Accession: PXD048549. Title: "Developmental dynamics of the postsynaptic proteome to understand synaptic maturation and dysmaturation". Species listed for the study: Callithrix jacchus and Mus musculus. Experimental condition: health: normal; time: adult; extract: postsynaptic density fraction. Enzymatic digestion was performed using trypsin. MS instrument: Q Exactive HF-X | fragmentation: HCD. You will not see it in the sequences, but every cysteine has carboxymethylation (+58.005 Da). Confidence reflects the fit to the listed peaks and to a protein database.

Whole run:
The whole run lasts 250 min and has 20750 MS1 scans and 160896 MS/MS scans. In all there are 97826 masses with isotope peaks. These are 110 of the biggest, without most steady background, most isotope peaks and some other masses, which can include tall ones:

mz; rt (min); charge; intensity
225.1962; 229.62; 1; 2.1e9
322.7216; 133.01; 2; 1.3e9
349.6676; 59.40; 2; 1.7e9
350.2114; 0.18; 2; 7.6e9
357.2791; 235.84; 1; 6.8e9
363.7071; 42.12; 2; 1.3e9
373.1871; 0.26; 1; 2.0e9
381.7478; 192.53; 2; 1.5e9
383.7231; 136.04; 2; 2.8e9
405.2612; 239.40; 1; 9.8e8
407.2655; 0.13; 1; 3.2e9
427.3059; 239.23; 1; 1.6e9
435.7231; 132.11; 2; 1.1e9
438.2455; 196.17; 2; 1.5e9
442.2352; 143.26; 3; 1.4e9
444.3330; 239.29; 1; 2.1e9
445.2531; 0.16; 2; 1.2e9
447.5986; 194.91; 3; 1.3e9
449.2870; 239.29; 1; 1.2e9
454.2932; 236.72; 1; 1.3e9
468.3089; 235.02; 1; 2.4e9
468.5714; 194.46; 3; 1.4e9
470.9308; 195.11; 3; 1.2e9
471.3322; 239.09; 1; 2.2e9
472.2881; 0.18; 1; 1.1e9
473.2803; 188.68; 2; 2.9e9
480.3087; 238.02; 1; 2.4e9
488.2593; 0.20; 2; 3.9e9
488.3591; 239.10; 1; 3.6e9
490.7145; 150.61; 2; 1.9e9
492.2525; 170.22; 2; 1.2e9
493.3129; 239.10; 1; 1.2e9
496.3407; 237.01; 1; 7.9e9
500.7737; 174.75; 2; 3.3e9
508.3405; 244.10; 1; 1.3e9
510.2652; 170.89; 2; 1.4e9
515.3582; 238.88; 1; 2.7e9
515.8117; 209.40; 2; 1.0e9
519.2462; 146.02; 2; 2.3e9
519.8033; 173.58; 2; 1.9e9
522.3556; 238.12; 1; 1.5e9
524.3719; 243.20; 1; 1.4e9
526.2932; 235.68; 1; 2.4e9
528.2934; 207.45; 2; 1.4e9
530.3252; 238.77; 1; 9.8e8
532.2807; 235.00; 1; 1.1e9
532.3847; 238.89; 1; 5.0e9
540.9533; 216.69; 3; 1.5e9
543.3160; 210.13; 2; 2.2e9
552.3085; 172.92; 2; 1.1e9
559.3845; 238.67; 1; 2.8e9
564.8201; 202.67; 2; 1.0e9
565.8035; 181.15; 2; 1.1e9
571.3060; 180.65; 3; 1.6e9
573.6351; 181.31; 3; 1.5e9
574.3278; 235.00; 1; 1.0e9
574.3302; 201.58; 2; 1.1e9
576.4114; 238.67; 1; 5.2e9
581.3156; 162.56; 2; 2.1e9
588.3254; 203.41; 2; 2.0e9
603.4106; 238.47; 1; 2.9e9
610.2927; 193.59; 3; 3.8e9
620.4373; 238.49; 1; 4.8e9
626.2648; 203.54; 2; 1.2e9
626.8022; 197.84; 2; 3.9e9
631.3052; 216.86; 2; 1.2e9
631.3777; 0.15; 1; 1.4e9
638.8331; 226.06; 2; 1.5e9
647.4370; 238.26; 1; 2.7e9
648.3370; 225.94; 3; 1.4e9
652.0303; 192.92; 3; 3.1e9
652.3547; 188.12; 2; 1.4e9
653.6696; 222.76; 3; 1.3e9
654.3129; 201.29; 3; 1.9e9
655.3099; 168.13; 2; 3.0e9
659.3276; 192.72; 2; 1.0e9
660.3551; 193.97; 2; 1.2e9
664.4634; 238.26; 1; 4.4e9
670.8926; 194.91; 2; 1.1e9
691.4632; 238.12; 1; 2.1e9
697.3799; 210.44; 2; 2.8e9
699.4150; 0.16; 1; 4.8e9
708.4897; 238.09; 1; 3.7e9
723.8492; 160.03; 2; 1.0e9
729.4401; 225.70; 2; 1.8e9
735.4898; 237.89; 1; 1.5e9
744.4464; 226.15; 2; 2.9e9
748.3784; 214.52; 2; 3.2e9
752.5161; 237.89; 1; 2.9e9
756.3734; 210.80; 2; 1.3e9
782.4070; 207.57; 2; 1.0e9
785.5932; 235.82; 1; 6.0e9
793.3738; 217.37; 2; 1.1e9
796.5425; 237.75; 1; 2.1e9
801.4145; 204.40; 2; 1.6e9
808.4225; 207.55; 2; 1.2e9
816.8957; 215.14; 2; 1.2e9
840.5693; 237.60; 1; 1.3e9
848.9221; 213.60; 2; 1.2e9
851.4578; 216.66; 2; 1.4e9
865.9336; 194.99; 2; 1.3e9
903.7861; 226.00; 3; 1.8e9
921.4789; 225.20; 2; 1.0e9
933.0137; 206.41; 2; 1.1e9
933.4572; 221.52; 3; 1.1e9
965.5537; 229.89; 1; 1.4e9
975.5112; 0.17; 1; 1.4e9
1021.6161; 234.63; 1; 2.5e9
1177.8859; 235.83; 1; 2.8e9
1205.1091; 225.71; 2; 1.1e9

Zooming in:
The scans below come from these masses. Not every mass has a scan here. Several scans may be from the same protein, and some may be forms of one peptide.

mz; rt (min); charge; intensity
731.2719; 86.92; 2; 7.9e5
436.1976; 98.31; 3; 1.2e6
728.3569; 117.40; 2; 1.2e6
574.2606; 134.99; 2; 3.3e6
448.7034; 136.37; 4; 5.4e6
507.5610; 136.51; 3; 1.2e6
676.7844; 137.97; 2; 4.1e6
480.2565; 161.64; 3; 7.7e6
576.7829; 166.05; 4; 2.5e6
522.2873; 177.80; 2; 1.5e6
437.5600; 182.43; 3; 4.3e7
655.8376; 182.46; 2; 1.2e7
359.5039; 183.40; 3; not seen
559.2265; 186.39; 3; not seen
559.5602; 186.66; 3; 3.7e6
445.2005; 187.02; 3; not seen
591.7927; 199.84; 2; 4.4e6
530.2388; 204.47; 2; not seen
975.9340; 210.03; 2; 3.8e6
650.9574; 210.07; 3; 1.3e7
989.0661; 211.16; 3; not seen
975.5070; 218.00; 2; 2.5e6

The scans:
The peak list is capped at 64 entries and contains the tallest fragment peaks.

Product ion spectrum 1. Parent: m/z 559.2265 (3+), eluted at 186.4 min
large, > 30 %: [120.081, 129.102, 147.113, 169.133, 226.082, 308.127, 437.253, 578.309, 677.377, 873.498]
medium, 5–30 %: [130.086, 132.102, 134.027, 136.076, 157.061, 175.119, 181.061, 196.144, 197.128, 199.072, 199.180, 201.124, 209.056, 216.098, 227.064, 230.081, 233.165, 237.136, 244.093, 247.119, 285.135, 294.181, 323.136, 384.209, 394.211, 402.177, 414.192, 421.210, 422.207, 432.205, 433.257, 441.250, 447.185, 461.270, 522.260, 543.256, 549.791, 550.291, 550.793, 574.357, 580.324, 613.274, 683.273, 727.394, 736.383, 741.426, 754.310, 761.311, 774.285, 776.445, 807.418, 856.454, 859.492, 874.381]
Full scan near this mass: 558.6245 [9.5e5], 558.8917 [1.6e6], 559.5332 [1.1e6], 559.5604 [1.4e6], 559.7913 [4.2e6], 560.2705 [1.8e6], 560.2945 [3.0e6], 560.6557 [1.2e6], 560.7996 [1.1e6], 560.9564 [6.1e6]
Putative IDs:
- TYHPNCFACTICK with an M+1 precursor, probability 0.99
From: Actin binding LIM protein 1 (ABLIM1, A0A8I3X1E2)
Labelled peaks:
| m/z | ion |
|---|---|
| 147.113 | y1 |
| 308.127 | y2 |
| 421.210 | y3 |
| 522.260 | y4 |
| 683.273 | y5 |
| 754.310 | y6 |
| 402.177 | b3 |
| 613.274 | b5 |
| 774.285 | b6 |
| 129.102 | y1-H2O |
| 130.086 | y1-NH3 |
| 120.081 | F immonium |
| 136.076 | Y immonium |

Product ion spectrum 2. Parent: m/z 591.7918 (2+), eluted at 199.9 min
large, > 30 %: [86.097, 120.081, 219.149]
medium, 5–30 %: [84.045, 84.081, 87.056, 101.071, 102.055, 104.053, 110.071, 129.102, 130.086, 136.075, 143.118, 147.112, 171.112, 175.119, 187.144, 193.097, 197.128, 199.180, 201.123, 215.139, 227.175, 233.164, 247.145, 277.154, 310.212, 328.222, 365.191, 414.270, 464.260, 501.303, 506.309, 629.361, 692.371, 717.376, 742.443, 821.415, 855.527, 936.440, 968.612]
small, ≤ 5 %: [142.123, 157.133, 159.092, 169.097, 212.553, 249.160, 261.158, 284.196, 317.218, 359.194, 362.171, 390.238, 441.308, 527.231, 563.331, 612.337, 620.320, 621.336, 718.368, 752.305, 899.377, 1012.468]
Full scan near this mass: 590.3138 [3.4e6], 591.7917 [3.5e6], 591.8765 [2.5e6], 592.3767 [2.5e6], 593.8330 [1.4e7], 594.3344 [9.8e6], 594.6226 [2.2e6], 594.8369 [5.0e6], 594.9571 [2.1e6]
Putative IDs:
- AVLFCLSEDK, probability 0.90
From: Cofilin-1 (CFL1, F7GPI9)
Labelled peaks:
| m/z | ion |
|---|---|
| 147.112 | y1 |
| 752.305 | y6 |
| 899.377 | y7 |
| 1012.468 | y8 |
| 171.112 | b2 |
| 284.196 | b3 |
| 129.102 | y1-H2O |
| 130.086 | y1-NH3 |
| 143.118 | a2 |
| 84.045 | E-H2O immonium |
| 84.081 | K-NH3 immonium |
| 86.097 | L/I immonium |
| 102.055 | E immonium |
| 120.081 | F immonium |
Probable second peptide in the scan: ITLLLQSPAVK [z=2] - b2 215.139, y3 317.218, b3 328.222, y4 414.270, b4 441.308, y5 501.303, y6 629.361, y7 742.443, y8 855.527, y9 968.612

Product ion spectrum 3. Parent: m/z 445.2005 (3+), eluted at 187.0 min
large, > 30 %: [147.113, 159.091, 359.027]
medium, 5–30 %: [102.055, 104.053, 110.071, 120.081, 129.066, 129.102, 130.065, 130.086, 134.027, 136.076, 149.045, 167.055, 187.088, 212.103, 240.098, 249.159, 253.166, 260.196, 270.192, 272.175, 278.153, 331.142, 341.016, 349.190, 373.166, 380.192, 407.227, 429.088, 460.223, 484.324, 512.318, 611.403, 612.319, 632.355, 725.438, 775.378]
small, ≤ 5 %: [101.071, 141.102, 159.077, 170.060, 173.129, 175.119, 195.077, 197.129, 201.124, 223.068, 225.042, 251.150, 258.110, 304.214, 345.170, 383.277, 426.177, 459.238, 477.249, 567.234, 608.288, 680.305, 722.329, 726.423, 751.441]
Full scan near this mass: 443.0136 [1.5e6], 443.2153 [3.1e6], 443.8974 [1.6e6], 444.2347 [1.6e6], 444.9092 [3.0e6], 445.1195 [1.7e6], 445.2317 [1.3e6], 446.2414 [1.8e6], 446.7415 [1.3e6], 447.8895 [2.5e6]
Putative IDs:
- LHEICCSWVK, probability 0.90
From: Protein phosphatase 1E (PPM1E, U3DGG0)
Labelled peaks:
| m/z | ion |
|---|---|
| 147.113 | y1 |
| 680.305 | y5 |
| 251.150 | b2 |
| 380.192 | b3 |
| 129.102 | y1-H2O |
| 130.086 | y1-NH3 |
| 102.055 | E immonium |
| 110.071 | H immonium |
| 159.091 | W immonium |

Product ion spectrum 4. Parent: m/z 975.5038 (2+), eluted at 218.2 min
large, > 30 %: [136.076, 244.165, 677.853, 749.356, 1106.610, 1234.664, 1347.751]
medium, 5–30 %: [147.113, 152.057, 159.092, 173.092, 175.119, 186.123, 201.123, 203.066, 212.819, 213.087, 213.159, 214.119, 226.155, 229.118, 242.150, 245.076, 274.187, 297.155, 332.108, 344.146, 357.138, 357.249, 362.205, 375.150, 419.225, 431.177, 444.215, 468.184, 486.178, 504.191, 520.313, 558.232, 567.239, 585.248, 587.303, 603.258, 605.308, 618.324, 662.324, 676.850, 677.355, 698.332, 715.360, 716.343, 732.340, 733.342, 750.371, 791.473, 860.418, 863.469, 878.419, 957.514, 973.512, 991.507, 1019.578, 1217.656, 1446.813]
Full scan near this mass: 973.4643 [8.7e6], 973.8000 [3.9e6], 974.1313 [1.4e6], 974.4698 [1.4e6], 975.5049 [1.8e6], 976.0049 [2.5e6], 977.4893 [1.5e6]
Putative IDs:
- ATSDEVLQSDLSALYIPK, probability 0.99
From: Protein phosphatase 1E (PPM1E, U3DGG0)
Labelled peaks:
| m/z | ion |
|---|---|
| 147.113 | y1 |
| 244.165 | y2 |
| 357.249 | y3 |
| 520.313 | y4 |
| 791.473 | y7 |
| 1019.578 | y9 |
| 1106.610 | y10 |
| 1234.664 | y11 |
| 1347.751 | y12 |
| 1446.813 | y13 |
| 173.092 | b2 |
| 375.150 | b4 |
| 504.191 | b5 |
| 603.258 | b6 |
| 716.343 | b7 |
| 226.155 | y2-H2O |
| 1217.656 | y11-NH3 |
| 357.138 | b4-H2O |
| 486.178 | b5-H2O |
| 585.248 | b6-H2O |
| 698.332 | b7-H2O |
| 201.123 | int. LS |
| 203.066 | int. SD |
| 213.159 | int. VL |
| 229.118 | int. EV |
| 242.150 | int. LQ |
| 245.076 | int. DE |
| 332.108 | int. SDE |
| 344.146 | int. DEV |
| 431.177 | int. SDEV |
| 136.076 | Y immonium |

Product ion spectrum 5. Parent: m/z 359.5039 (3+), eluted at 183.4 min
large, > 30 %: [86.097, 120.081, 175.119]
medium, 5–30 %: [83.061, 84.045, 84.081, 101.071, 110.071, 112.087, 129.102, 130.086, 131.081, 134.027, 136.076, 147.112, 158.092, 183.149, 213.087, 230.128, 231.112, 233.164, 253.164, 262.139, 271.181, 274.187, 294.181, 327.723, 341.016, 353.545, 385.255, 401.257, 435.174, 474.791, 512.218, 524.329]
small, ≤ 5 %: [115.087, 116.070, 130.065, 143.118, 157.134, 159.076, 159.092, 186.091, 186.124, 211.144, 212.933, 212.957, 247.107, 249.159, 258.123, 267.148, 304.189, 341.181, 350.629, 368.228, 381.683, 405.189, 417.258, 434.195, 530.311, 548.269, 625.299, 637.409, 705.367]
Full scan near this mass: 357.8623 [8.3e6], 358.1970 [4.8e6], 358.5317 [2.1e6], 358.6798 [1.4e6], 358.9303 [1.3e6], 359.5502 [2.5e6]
Putative IDs:
- QWHLGCFK, probability 0.99
From: Actin binding LIM protein 1 (ABLIM1, A0A8I3X1E2)
Labelled peaks:
| m/z | ion |
|---|---|
| 147.112 | y1 |
| 294.181 | y2 |
| 512.218 | y4 |
| 625.299 | y5 |
| 381.683 | y6++ |
| 129.102 | y1-H2O |
| 130.086 | y1-NH3 |
| 434.195 | b3-H2O |
| 435.174 | b3-NH3 |
| 101.071 | a1 |
| 84.045 | Q-NH3 immonium |
| 84.081 | K-NH3 immonium |
| 86.097 | L/I immonium |
| 110.071 | H immonium |
| 120.081 | F immonium |
| 159.092 | W immonium |

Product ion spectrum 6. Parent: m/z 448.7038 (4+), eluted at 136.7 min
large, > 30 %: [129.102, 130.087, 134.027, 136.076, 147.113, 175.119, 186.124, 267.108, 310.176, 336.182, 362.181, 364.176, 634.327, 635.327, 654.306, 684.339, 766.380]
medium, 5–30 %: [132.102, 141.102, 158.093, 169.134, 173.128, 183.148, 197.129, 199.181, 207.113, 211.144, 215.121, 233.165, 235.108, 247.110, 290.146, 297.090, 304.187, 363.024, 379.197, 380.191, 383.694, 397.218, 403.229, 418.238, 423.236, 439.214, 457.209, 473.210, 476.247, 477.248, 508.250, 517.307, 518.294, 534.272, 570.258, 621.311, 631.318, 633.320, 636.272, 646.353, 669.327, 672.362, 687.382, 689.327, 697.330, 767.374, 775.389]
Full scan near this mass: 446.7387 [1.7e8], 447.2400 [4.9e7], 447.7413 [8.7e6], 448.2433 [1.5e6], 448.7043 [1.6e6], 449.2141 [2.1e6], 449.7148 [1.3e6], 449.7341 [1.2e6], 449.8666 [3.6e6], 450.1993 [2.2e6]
Putative IDs:
- HELQANCYEEVKDR, probability 0.99
From: Cofilin-1 (CFL1, F7GPI9)
Labelled peaks:
| m/z | ion |
|---|---|
| 175.119 | y1 |
| 290.146 | y2 |
| 418.238 | y3 |
| 517.307 | y4 |
| 646.353 | y5 |
| 775.389 | y6 |
| 267.108 | b2 |
| 380.191 | b3 |
| 508.250 | b4 |
| 158.093 | y1-NH3 |
| 379.197 | y6-H2O++ |
| 362.181 | b3-H2O |
| 136.076 | Y immonium |
Probable second peptide in the scan: MPVMEYK [z=2] - y1 147.113, y2 310.176, y3 439.214, y4 570.258, y5 669.327, y6 766.380

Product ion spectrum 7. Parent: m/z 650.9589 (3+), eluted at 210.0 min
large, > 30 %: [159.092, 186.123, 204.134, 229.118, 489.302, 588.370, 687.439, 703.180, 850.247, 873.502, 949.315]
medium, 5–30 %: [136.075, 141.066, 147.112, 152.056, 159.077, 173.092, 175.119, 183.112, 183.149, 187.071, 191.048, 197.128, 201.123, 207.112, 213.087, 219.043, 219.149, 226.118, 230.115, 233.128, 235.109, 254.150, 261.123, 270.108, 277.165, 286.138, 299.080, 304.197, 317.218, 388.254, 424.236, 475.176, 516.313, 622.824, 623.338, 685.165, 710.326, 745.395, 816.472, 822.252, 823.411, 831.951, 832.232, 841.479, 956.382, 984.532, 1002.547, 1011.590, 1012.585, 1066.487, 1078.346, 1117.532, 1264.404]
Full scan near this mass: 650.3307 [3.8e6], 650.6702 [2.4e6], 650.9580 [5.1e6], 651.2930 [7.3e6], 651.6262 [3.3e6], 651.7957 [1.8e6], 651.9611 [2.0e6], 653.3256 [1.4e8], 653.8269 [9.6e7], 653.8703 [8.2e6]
Putative IDs:
- CHGCGEFVEGEVVTALGK, probability 0.99
From: Actin binding LIM protein 1 (ABLIM1, A0A8I3X1E2)
Labelled peaks:
| m/z | ion |
|---|---|
| 147.112 | y1 |
| 204.134 | y2 |
| 317.218 | y3 |
| 388.254 | y4 |
| 489.302 | y5 |
| 588.370 | y6 |
| 687.439 | y7 |
| 816.472 | y8 |
| 873.502 | y9 |
| 1002.547 | y10 |
| 299.080 | b2 |
| 703.180 | b6 |
| 850.247 | b7 |
| 949.315 | b8 |
| 186.123 | y2-H2O |
| 984.532 | y10-H2O |
| 685.165 | b6-H2O |
| 832.232 | b7-H2O |
| 822.252 | a7 |
| 159.077 | int. GE-CO |
| 173.092 | int. TA |
| 183.112 | int. VT-H2O |
| 187.071 | int. GE |
| 191.048 | int. GC-CO |
| 201.123 | int. VT |
| 219.043 | int. GC |
| 229.118 | int. VE |
| 286.138 | int. VEG |

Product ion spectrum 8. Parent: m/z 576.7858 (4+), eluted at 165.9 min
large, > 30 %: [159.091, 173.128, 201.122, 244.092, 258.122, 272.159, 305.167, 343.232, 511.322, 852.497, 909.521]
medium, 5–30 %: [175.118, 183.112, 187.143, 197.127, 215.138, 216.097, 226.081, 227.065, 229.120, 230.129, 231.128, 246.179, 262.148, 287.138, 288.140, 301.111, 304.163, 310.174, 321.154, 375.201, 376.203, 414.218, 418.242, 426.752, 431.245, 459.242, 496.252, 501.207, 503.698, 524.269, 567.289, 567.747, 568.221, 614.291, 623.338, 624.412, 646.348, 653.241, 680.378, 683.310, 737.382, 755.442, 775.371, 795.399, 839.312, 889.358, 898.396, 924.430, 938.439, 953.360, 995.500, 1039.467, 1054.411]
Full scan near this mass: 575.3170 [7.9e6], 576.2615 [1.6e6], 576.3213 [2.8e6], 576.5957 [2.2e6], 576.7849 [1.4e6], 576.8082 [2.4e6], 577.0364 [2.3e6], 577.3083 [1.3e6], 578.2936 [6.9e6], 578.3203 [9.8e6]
Against scan 6, this peptide measures about 512.33 Da heavier. The peaks in common include scan 6's y1, y3 and y5.
Putative IDs:
- LTGIKHELQANCYEEVKDR, probability 0.90
From: Cofilin-1 (CFL1, F7GPI9)
Labelled peaks:
| m/z | ion |
|---|---|
| 175.118 | y1 |
| 418.242 | y3 |
| 646.348 | y5 |
| 215.138 | b2 |
| 272.159 | b3 |
| 197.127 | b2-H2O |
| 187.143 | a2 |
Probable second peptide in the scan: DQGPMIPAPVK [z=2] - b2 244.092, y2 246.179, b3 301.111, y3 343.232, y5 511.322, y7 755.442, y8 852.497, y9 909.521

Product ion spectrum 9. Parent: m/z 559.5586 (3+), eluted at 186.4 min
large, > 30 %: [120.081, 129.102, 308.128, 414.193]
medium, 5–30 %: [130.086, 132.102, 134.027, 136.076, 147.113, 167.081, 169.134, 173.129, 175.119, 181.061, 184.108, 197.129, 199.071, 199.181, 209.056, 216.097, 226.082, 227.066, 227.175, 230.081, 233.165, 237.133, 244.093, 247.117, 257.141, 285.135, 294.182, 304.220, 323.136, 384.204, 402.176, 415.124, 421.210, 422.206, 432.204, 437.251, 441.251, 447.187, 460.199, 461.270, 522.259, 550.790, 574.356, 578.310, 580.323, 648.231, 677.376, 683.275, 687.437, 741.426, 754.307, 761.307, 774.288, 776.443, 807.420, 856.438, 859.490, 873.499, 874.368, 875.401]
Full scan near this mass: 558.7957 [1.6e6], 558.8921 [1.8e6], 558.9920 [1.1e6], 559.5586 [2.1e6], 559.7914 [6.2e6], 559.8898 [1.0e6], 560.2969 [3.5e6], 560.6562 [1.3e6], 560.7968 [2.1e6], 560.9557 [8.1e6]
Putative IDs:
- TYHPNCFACTICK with an M+2 precursor, probability 0.99
From: Actin binding LIM protein 1 (ABLIM1, A0A8I3X1E2)
Labelled peaks:
| m/z | ion |
|---|---|
| 147.113 | y1 |
| 308.128 | y2 |
| 421.210 | y3 |
| 522.259 | y4 |
| 683.275 | y5 |
| 754.307 | y6 |
| 402.176 | b3 |
| 774.288 | b6 |
| 129.102 | y1-H2O |
| 130.086 | y1-NH3 |
| 447.187 | int. ACTI |
| 120.081 | F immonium |
| 136.076 | Y immonium |

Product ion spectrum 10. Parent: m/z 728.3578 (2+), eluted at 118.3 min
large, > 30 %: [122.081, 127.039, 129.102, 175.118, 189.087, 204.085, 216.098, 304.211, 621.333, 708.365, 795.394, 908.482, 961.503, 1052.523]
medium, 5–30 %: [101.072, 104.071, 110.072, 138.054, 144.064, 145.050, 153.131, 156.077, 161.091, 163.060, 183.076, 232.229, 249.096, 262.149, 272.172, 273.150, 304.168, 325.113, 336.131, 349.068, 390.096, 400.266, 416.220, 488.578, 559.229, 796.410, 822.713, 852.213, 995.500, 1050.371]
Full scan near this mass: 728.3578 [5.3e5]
Putative IDs:
- STSQGSISSPVYSR, probability 0.99
From: Actin binding LIM protein 1 (ABLIM1, A0A8I3X1E2)
Labelled peaks:
| m/z | ion |
|---|---|
| 175.118 | y1 |
| 262.149 | y2 |
| 621.333 | y5 |
| 708.365 | y6 |
| 795.394 | y7 |
| 908.482 | y8 |
| 995.500 | y9 |
| 1052.523 | y10 |
| 189.087 | b2 |
| 161.091 | a2 |
| 101.072 | Q immonium |

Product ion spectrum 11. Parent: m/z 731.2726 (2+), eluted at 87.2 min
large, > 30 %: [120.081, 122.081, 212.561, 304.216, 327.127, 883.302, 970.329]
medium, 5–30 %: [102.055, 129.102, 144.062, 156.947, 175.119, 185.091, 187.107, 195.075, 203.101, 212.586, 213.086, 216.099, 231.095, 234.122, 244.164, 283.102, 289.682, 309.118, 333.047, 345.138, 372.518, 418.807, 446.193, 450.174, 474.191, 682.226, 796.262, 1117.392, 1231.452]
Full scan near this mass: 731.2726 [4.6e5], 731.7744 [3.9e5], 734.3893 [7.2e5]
Putative IDs:
- ETNFSSNCAGCGR, probability 0.99
From: Actin binding LIM protein 1 (ABLIM1, A0A8I3X1E2)
Labelled peaks:
| m/z | ion |
|---|---|
| 175.119 | y1 |
| 450.174 | y4 |
| 682.226 | y6 |
| 796.262 | y7 |
| 883.302 | y8 |
| 970.329 | y9 |
| 1117.392 | y10 |
| 1231.452 | y11 |
| 231.095 | b2 |
| 345.138 | b3 |
| 213.086 | b2-H2O |
| 327.127 | b3-H2O |
| 474.191 | b4-H2O |
| 102.055 | a1 |
| 203.101 | a2 |
| 216.099 | int. TN |
| 120.081 | F immonium |

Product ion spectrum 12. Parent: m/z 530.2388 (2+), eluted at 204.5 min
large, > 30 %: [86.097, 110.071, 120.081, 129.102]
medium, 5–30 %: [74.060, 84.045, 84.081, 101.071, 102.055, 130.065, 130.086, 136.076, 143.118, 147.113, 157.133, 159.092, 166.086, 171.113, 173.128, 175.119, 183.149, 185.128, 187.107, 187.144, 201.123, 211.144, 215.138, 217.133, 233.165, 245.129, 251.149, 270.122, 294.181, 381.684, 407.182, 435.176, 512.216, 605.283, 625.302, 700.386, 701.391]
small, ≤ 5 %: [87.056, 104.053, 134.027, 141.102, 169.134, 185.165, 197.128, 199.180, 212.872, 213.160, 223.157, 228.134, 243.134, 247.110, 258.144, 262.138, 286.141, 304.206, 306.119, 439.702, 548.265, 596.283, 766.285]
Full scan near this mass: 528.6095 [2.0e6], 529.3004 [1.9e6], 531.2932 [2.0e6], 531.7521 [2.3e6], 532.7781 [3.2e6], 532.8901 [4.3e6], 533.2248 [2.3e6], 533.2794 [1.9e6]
Against scan 5, this peptide measures about 17.03 Da lighter. Shared peaks include that scan's y1, y2, y4, y5 and y6++.
Putative IDs:
- [-17.0265]-QWHLGCFK, probability 0.99
From: Actin binding LIM protein 1 (ABLIM1, A0A8I3X1E2)
Labelled peaks:
| m/z | ion |
|---|---|
| 147.113 | y1 |
| 294.181 | y2 |
| 512.216 | y4 |
| 625.302 | y5 |
| 381.684 | y6++ |
| 435.176 | b3 |
| 548.265 | b4 |
| 605.283 | b5 |
| 129.102 | y1-H2O |
| 130.086 | y1-NH3 |
| 84.045 | a1 |
| 270.122 | a2 |
| 407.182 | a3 |
| 143.118 | int. LG-CO |
| 171.113 | int. LG |
| 223.157 | int. HL-CO |
| 251.149 | int. HL |
| 84.081 | K-NH3 immonium |
| 86.097 | L/I immonium |
| 101.071 | Q immonium |
| 110.071 | H immonium |
| 120.081 | F immonium |
| 159.092 | W immonium |

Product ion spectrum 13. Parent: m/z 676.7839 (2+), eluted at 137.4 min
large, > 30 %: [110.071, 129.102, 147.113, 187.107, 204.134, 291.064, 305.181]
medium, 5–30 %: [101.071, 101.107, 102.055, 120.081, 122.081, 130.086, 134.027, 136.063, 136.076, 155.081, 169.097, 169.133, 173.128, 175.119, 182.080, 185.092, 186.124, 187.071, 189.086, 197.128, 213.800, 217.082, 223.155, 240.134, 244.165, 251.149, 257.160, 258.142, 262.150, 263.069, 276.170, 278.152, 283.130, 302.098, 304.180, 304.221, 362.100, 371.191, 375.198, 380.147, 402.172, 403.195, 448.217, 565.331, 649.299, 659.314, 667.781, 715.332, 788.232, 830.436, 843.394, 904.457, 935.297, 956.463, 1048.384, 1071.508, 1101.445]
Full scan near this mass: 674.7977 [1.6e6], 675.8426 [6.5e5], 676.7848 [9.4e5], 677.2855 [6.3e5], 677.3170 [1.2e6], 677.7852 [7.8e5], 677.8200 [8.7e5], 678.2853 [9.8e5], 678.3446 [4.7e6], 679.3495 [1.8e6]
Putative IDs:
- CEACHQFITGK, probability 0.99
From: Actin binding LIM protein 1 (ABLIM1, A0A8I3X1E2)
Labelled peaks:
| m/z | ion |
|---|---|
| 147.113 | y1 |
| 204.134 | y2 |
| 305.181 | y3 |
| 565.331 | y5 |
| 291.064 | b2 |
| 362.100 | b3 |
| 788.232 | b6 |
| 935.297 | b7 |
| 1048.384 | b8 |
| 129.102 | y1-H2O |
| 130.086 | y1-NH3 |
| 186.124 | y2-H2O |
| 187.107 | y2-NH3 |
| 134.027 | a1 |
| 263.069 | a2 |
| 667.781 | prec-H2O++ |
| 101.071 | Q immonium |
| 101.107 | K immonium |
| 102.055 | E immonium |
| 110.071 | H immonium |
| 120.081 | F immonium |

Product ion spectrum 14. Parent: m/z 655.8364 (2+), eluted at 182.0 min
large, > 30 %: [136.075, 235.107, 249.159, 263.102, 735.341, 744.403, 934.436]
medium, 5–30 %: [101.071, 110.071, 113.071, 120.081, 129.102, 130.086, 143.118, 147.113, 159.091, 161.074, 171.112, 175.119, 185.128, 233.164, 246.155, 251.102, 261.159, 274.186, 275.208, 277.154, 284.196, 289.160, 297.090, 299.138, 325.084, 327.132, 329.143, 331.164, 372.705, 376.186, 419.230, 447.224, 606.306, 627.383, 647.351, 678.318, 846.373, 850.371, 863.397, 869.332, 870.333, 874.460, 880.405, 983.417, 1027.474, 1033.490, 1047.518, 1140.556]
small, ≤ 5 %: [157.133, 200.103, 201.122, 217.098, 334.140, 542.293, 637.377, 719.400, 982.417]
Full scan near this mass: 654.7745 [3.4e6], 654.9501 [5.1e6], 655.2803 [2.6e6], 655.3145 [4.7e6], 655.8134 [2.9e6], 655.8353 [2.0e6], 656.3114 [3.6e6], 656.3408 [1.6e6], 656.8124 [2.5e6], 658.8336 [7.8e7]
Compared with scan 2, this peptide measures about 128.09 Da heavier. The peaks in common include scan 2's b2, b3 and y1. Moved by the same mass: scan 2's y6 to 880.405 (y7 here), y7 to 1027.474 (y8 here), y8 to 1140.556 (y9 here).
Putative IDs:
- AVLFCLSEDKK, probability 0.99
From: Cofilin-1 (CFL1, F7GPI9)
Labelled peaks:
| m/z | ion |
|---|---|
| 147.113 | y1 |
| 275.208 | y2 |
| 606.306 | y5 |
| 880.405 | y7 |
| 1027.474 | y8 |
| 1140.556 | y9 |
| 171.112 | b2 |
| 284.196 | b3 |
| 129.102 | y1-H2O |
| 130.086 | y1-NH3 |
| 143.118 | a2 |
| 120.081 | F immonium |

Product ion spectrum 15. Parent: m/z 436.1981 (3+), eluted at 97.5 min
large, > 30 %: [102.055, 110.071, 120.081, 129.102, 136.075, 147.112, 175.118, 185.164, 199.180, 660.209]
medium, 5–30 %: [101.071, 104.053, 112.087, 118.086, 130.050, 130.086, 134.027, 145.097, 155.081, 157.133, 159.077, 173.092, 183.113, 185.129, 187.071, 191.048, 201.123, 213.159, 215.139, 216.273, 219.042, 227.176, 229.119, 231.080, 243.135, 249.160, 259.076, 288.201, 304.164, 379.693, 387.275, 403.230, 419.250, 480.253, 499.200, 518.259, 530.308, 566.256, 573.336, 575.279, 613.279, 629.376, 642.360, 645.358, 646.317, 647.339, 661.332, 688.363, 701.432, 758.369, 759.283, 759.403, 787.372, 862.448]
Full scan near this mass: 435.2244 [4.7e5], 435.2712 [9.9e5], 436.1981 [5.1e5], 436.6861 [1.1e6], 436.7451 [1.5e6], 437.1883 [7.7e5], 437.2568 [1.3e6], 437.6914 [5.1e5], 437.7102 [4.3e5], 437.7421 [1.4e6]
Putative IDs:
- CGEPCKGEVLR, probability 0.99
From: Actin binding LIM protein 1 (ABLIM1, A0A8I3X1E2)
Labelled peaks:
| m/z | ion |
|---|---|
| 175.118 | y1 |
| 288.201 | y2 |
| 387.275 | y3 |
| 573.336 | y5 |
| 701.432 | y6 |
| 862.448 | y7 |
| 480.253 | y8++ |
| 219.042 | b2 |
| 134.027 | a1 |
| 191.048 | a2 |
| 102.055 | E immonium |
| 112.087 | R-NH3 immonium |

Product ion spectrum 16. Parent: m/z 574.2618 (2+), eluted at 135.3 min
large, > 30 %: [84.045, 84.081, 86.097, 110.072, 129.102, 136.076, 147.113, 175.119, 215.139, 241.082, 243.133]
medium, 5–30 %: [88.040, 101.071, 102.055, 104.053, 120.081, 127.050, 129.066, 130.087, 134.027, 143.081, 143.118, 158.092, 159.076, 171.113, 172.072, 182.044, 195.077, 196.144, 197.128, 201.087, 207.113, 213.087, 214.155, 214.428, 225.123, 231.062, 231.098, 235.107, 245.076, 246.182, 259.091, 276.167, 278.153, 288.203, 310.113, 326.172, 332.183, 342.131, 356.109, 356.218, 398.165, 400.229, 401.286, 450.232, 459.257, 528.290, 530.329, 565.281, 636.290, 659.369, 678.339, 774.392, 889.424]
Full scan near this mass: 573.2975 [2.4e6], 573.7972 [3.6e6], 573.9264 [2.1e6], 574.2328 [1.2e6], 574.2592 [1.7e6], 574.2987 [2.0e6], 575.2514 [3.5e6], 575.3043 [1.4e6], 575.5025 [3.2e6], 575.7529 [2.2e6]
Putative IDs:
- EEDDEELLR, probability 0.99
From: Actin binding LIM protein 1 (ABLIM1, A0A8I3X1E2)
Labelled peaks:
| m/z | ion |
|---|---|
| 175.119 | y1 |
| 288.203 | y2 |
| 401.286 | y3 |
| 530.329 | y4 |
| 659.369 | y5 |
| 774.392 | y6 |
| 889.424 | y7 |
| 259.091 | b2 |
| 158.092 | y1-NH3 |
| 241.082 | b2-H2O |
| 356.109 | b3-H2O |
| 102.055 | a1 |
| 231.098 | a2 |
| 356.218 | int. ELL |
| 84.045 | E-H2O immonium |
| 86.097 | L/I immonium |
| 88.040 | D immonium |

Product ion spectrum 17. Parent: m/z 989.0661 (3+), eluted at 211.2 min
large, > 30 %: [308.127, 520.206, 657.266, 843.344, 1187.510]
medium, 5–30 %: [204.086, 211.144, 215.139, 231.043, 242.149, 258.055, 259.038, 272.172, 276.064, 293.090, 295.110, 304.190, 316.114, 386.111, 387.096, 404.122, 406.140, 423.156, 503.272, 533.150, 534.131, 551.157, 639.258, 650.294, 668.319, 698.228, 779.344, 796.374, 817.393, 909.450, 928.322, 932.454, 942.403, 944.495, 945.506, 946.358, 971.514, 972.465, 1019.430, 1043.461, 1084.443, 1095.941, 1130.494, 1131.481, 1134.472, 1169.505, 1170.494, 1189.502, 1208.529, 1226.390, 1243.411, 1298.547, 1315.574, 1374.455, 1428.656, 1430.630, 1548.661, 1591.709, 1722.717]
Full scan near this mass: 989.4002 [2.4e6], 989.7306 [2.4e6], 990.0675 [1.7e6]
Putative IDs:
- CNQM[+15.9949]FTEGEEMYLQGSTVWHPDCK, probability 0.99
From: Actin binding LIM protein 1 (ABLIM1, A0A8I3X1E2)
Labelled peaks:
| m/z | ion |
|---|---|
| 308.127 | y2 |
| 423.156 | y3 |
| 520.206 | y4 |
| 657.266 | y5 |
| 843.344 | y6 |
| 942.403 | y7 |
| 1043.461 | y8 |
| 1130.494 | y9 |
| 1187.510 | y10 |
| 1315.574 | y11 |
| 1428.656 | y12 |
| 1591.709 | y13 |
| 796.374 | y13++ |
| 1019.430 | y17++ |
| 1134.472 | y19++ |
| 276.064 | b2 |
| 404.122 | b3 |
| 551.157 | b4 |
| 698.228 | b5 |
| 928.322 | b7 |
| 1243.411 | b10 |
| 1374.455 | b11 |
| 639.258 | y5-H2O |
| 1169.505 | y10-H2O |
| 1170.494 | y10-NH3 |
| 1298.547 | y11-NH3 |
| 258.055 | b2-H2O |
| 259.038 | b2-NH3 |
| 386.111 | b3-H2O |
| 387.096 | b3-NH3 |
| 533.150 | b4-H2O |
| 534.131 | b4-NH3 |
| 1226.390 | b10-NH3 |
| 242.149 | int. LQ |
| 295.110 | int. M[+15.9949]F |
| 316.114 | int. EGE |

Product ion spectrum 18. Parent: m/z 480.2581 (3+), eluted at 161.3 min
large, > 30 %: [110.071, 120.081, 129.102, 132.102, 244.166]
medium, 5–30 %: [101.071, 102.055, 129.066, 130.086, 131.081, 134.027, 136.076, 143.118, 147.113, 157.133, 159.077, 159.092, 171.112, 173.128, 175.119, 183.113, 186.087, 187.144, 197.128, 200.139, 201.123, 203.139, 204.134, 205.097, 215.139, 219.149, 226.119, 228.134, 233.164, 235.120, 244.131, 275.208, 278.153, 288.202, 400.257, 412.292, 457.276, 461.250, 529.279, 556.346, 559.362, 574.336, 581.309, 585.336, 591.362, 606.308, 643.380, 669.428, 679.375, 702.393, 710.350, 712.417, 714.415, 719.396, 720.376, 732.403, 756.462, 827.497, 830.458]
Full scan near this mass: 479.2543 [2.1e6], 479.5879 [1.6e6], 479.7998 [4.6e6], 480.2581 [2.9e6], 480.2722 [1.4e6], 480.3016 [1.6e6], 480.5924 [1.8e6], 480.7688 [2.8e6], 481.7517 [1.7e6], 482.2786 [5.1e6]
Compared with scan 14, this peptide measures about 128.09 Da heavier. Recurring here: that scan's y1, y2 and y5. Moved by the same mass: scan 14's b3 to 412.292 (b4 here).
Putative IDs:
- KAVLFCLSEDKK, probability 0.99
From: Cofilin-1 (CFL1, F7GPI9)
Labelled peaks:
| m/z | ion |
|---|---|
| 147.113 | y1 |
| 275.208 | y2 |
| 606.308 | y5 |
| 719.396 | y6 |
| 200.139 | b2 |
| 412.292 | b4 |
| 559.362 | b5 |
| 720.376 | b6 |
| 129.102 | y1-H2O |
| 130.086 | y1-NH3 |
| 183.113 | b2-NH3 |
| 102.055 | E immonium |
| 120.081 | F immonium |

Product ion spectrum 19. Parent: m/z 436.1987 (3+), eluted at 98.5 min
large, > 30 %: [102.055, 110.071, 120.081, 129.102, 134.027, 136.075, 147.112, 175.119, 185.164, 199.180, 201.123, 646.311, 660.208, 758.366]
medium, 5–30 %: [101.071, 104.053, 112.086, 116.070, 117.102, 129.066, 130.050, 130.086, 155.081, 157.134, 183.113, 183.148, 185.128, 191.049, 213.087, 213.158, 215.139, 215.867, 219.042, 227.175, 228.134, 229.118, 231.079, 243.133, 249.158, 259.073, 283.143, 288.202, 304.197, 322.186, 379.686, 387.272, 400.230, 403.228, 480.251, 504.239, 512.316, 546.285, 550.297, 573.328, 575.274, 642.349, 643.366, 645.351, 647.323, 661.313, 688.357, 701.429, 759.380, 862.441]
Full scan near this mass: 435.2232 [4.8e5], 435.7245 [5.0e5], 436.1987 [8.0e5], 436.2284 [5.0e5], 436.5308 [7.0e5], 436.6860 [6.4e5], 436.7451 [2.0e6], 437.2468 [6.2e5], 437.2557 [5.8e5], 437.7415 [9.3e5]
Same precursor as scan 15. The peaks in common include scan 15's b2, y1, y2, y3, y5, y6, y7 and y8++.
Putative IDs:
- CGEPCKGEVLR, probability 0.99
From: Actin binding LIM protein 1 (ABLIM1, A0A8I3X1E2)
Labelled peaks:
| m/z | ion |
|---|---|
| 175.119 | y1 |
| 288.202 | y2 |
| 387.272 | y3 |
| 573.328 | y5 |
| 701.429 | y6 |
| 862.441 | y7 |
| 480.251 | y8++ |
| 219.042 | b2 |
| 134.027 | a1 |
| 191.049 | a2 |
| 102.055 | E immonium |
| 112.086 | R-NH3 immonium |

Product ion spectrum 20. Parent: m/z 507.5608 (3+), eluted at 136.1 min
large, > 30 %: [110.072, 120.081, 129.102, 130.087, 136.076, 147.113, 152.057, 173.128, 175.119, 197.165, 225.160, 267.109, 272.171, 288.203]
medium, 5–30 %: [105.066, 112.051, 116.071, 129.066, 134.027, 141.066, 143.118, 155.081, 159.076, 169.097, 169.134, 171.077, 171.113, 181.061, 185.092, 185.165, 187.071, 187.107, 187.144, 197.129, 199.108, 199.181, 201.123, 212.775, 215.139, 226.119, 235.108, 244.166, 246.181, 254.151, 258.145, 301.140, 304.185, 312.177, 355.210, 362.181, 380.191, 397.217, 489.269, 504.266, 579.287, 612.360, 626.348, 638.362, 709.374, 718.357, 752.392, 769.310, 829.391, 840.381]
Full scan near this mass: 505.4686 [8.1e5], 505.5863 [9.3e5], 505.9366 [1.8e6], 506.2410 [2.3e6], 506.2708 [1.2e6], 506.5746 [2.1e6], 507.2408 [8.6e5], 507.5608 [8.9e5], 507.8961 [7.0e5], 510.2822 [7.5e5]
Compared with scan 6, this peptide measures about 271.13 Da lighter. Recurring here: that scan's b2 and b3. Shifted by that mass: scan 6's y3 to 147.113 (y1 here), y4 to 246.181 (y2 here), y6 to 504.266 (y4 here).
Putative IDs:
- HELQANCYEEVK, probability 0.99
From: Cofilin-1 (CFL1, F7GPI9)
Labelled peaks:
| m/z | ion |
|---|---|
| 147.113 | y1 |
| 246.181 | y2 |
| 504.266 | y4 |
| 267.109 | b2 |
| 380.191 | b3 |
| 579.287 | b5 |
| 129.102 | y1-H2O |
| 130.087 | y1-NH3 |
| 362.181 | b3-H2O |
| 110.072 | H immonium |
| 136.076 | Y immonium |

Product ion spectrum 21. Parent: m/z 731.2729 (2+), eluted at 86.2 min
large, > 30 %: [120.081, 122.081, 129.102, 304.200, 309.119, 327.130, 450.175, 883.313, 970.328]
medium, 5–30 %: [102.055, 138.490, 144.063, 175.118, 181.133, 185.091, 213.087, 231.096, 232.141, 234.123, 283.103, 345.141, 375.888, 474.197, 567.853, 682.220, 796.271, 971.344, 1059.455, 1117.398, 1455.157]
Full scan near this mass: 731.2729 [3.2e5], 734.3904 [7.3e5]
Same precursor as scan 11. The peaks in common include that scan's b3, y1, y4, y6, y7, y8, y9 and y10.
Putative IDs:
- ETNFSSNCAGCGR, probability 0.99
From: Actin binding LIM protein 1 (ABLIM1, A0A8I3X1E2)
Labelled peaks:
| m/z | ion |
|---|---|
| 175.118 | y1 |
| 232.141 | y2 |
| 450.175 | y4 |
| 682.220 | y6 |
| 796.271 | y7 |
| 883.313 | y8 |
| 970.328 | y9 |
| 1117.398 | y10 |
| 231.096 | b2 |
| 345.141 | b3 |
| 213.087 | b2-H2O |
| 327.130 | b3-H2O |
| 474.197 | b4-H2O |
| 102.055 | a1 |
| 120.081 | F immonium |

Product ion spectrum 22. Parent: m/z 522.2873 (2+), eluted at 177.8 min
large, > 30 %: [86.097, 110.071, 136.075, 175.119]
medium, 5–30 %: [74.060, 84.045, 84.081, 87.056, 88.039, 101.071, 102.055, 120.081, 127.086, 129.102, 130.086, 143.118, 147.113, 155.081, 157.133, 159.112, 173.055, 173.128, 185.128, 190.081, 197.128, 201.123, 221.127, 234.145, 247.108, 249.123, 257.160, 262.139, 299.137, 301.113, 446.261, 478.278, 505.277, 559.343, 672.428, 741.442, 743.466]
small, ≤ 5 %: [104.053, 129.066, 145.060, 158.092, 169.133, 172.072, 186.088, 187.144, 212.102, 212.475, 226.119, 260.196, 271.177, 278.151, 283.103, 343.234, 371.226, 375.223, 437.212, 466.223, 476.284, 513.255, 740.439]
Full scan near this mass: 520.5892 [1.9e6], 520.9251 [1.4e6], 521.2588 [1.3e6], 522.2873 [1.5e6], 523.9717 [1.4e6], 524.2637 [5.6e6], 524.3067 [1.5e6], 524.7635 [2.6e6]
Putative IDs:
- N[+0.9840]GQALLALDK, probability 0.98
From: Actin binding LIM protein 1 (ABLIM1, A0A8I3X1E2)
Labelled peaks:
| m/z | ion |
|---|---|
| 147.113 | y1 |
| 262.139 | y2 |
| 375.223 | y3 |
| 446.261 | y4 |
| 559.343 | y5 |
| 672.428 | y6 |
| 743.466 | y7 |
| 173.055 | b2 |
| 301.113 | b3 |
| 129.102 | y1-H2O |
| 130.086 | y1-NH3 |
| 283.103 | b3-H2O |
| 88.039 | a1 |
| 145.060 | a2 |
| 84.045 | Q-NH3 immonium |
| 84.081 | K-NH3 immonium |
| 86.097 | L/I immonium |
| 101.071 | Q immonium |

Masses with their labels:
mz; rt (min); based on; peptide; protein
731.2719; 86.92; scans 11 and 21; ETNFSSNCAGCGR; ABLIM1
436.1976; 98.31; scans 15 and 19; CGEPCKGEVLR; ABLIM1
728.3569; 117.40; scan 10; STSQGSISSPVYSR; ABLIM1
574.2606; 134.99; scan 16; EEDDEELLR; ABLIM1
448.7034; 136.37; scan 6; HELQANCYEEVKDR; CFL1
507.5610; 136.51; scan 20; HELQANCYEEVK; CFL1
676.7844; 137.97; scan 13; CEACHQFITGK; ABLIM1
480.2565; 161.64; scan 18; KAVLFCLSEDKK; CFL1
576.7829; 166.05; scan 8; LTGIKHELQANCYEEVKDR; CFL1
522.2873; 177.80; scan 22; N[+0.9840]GQALLALDK; ABLIM1
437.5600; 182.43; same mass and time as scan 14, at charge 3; AVLFCLSEDKK; CFL1
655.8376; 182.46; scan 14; AVLFCLSEDKK; CFL1
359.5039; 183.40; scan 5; QWHLGCFK; ABLIM1
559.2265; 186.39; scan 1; TYHPNCFACTICK with an M+1 precursor; ABLIM1
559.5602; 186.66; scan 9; TYHPNCFACTICK with an M+2 precursor; ABLIM1
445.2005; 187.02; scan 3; LHEICCSWVK; PPM1E
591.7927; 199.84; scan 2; AVLFCLSEDK; CFL1
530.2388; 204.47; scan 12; [-17.0265]-QWHLGCFK; ABLIM1
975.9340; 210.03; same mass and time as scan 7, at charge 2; CHGCGEFVEGEVVTALGK; ABLIM1
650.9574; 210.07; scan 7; CHGCGEFVEGEVVTALGK; ABLIM1
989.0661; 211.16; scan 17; CNQM[+15.9949]FTEGEEMYLQGSTVWHPDCK; ABLIM1
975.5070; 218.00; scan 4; ATSDEVLQSDLSALYIPK; PPM1E

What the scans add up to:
- Scans 1, 5, 7, 9, 10, 11, 12, 13, 15, 16, 17, 19, 21 and 22: 10 peptides of Actin binding LIM protein 1 (ABLIM1, A0A8I3X1E2). These scans cover residues 201-211, 257-287, 318-330, 334-351, 384-394, 413-436, 549-562 and 731-739 of its 919 residues.
- Scans 2, 6, 8, 14, 18 and 20: 6 peptides of Cofilin-1 (CFL1, F7GPI9). These scans cover residues 34-45 and 128-146 of its 166 residues.
- Scans 3 and 4: 2 peptides of Protein phosphatase 1E (PPM1E, U3DGG0). These scans cover residues 174-191 and 215-224 of its 761 residues.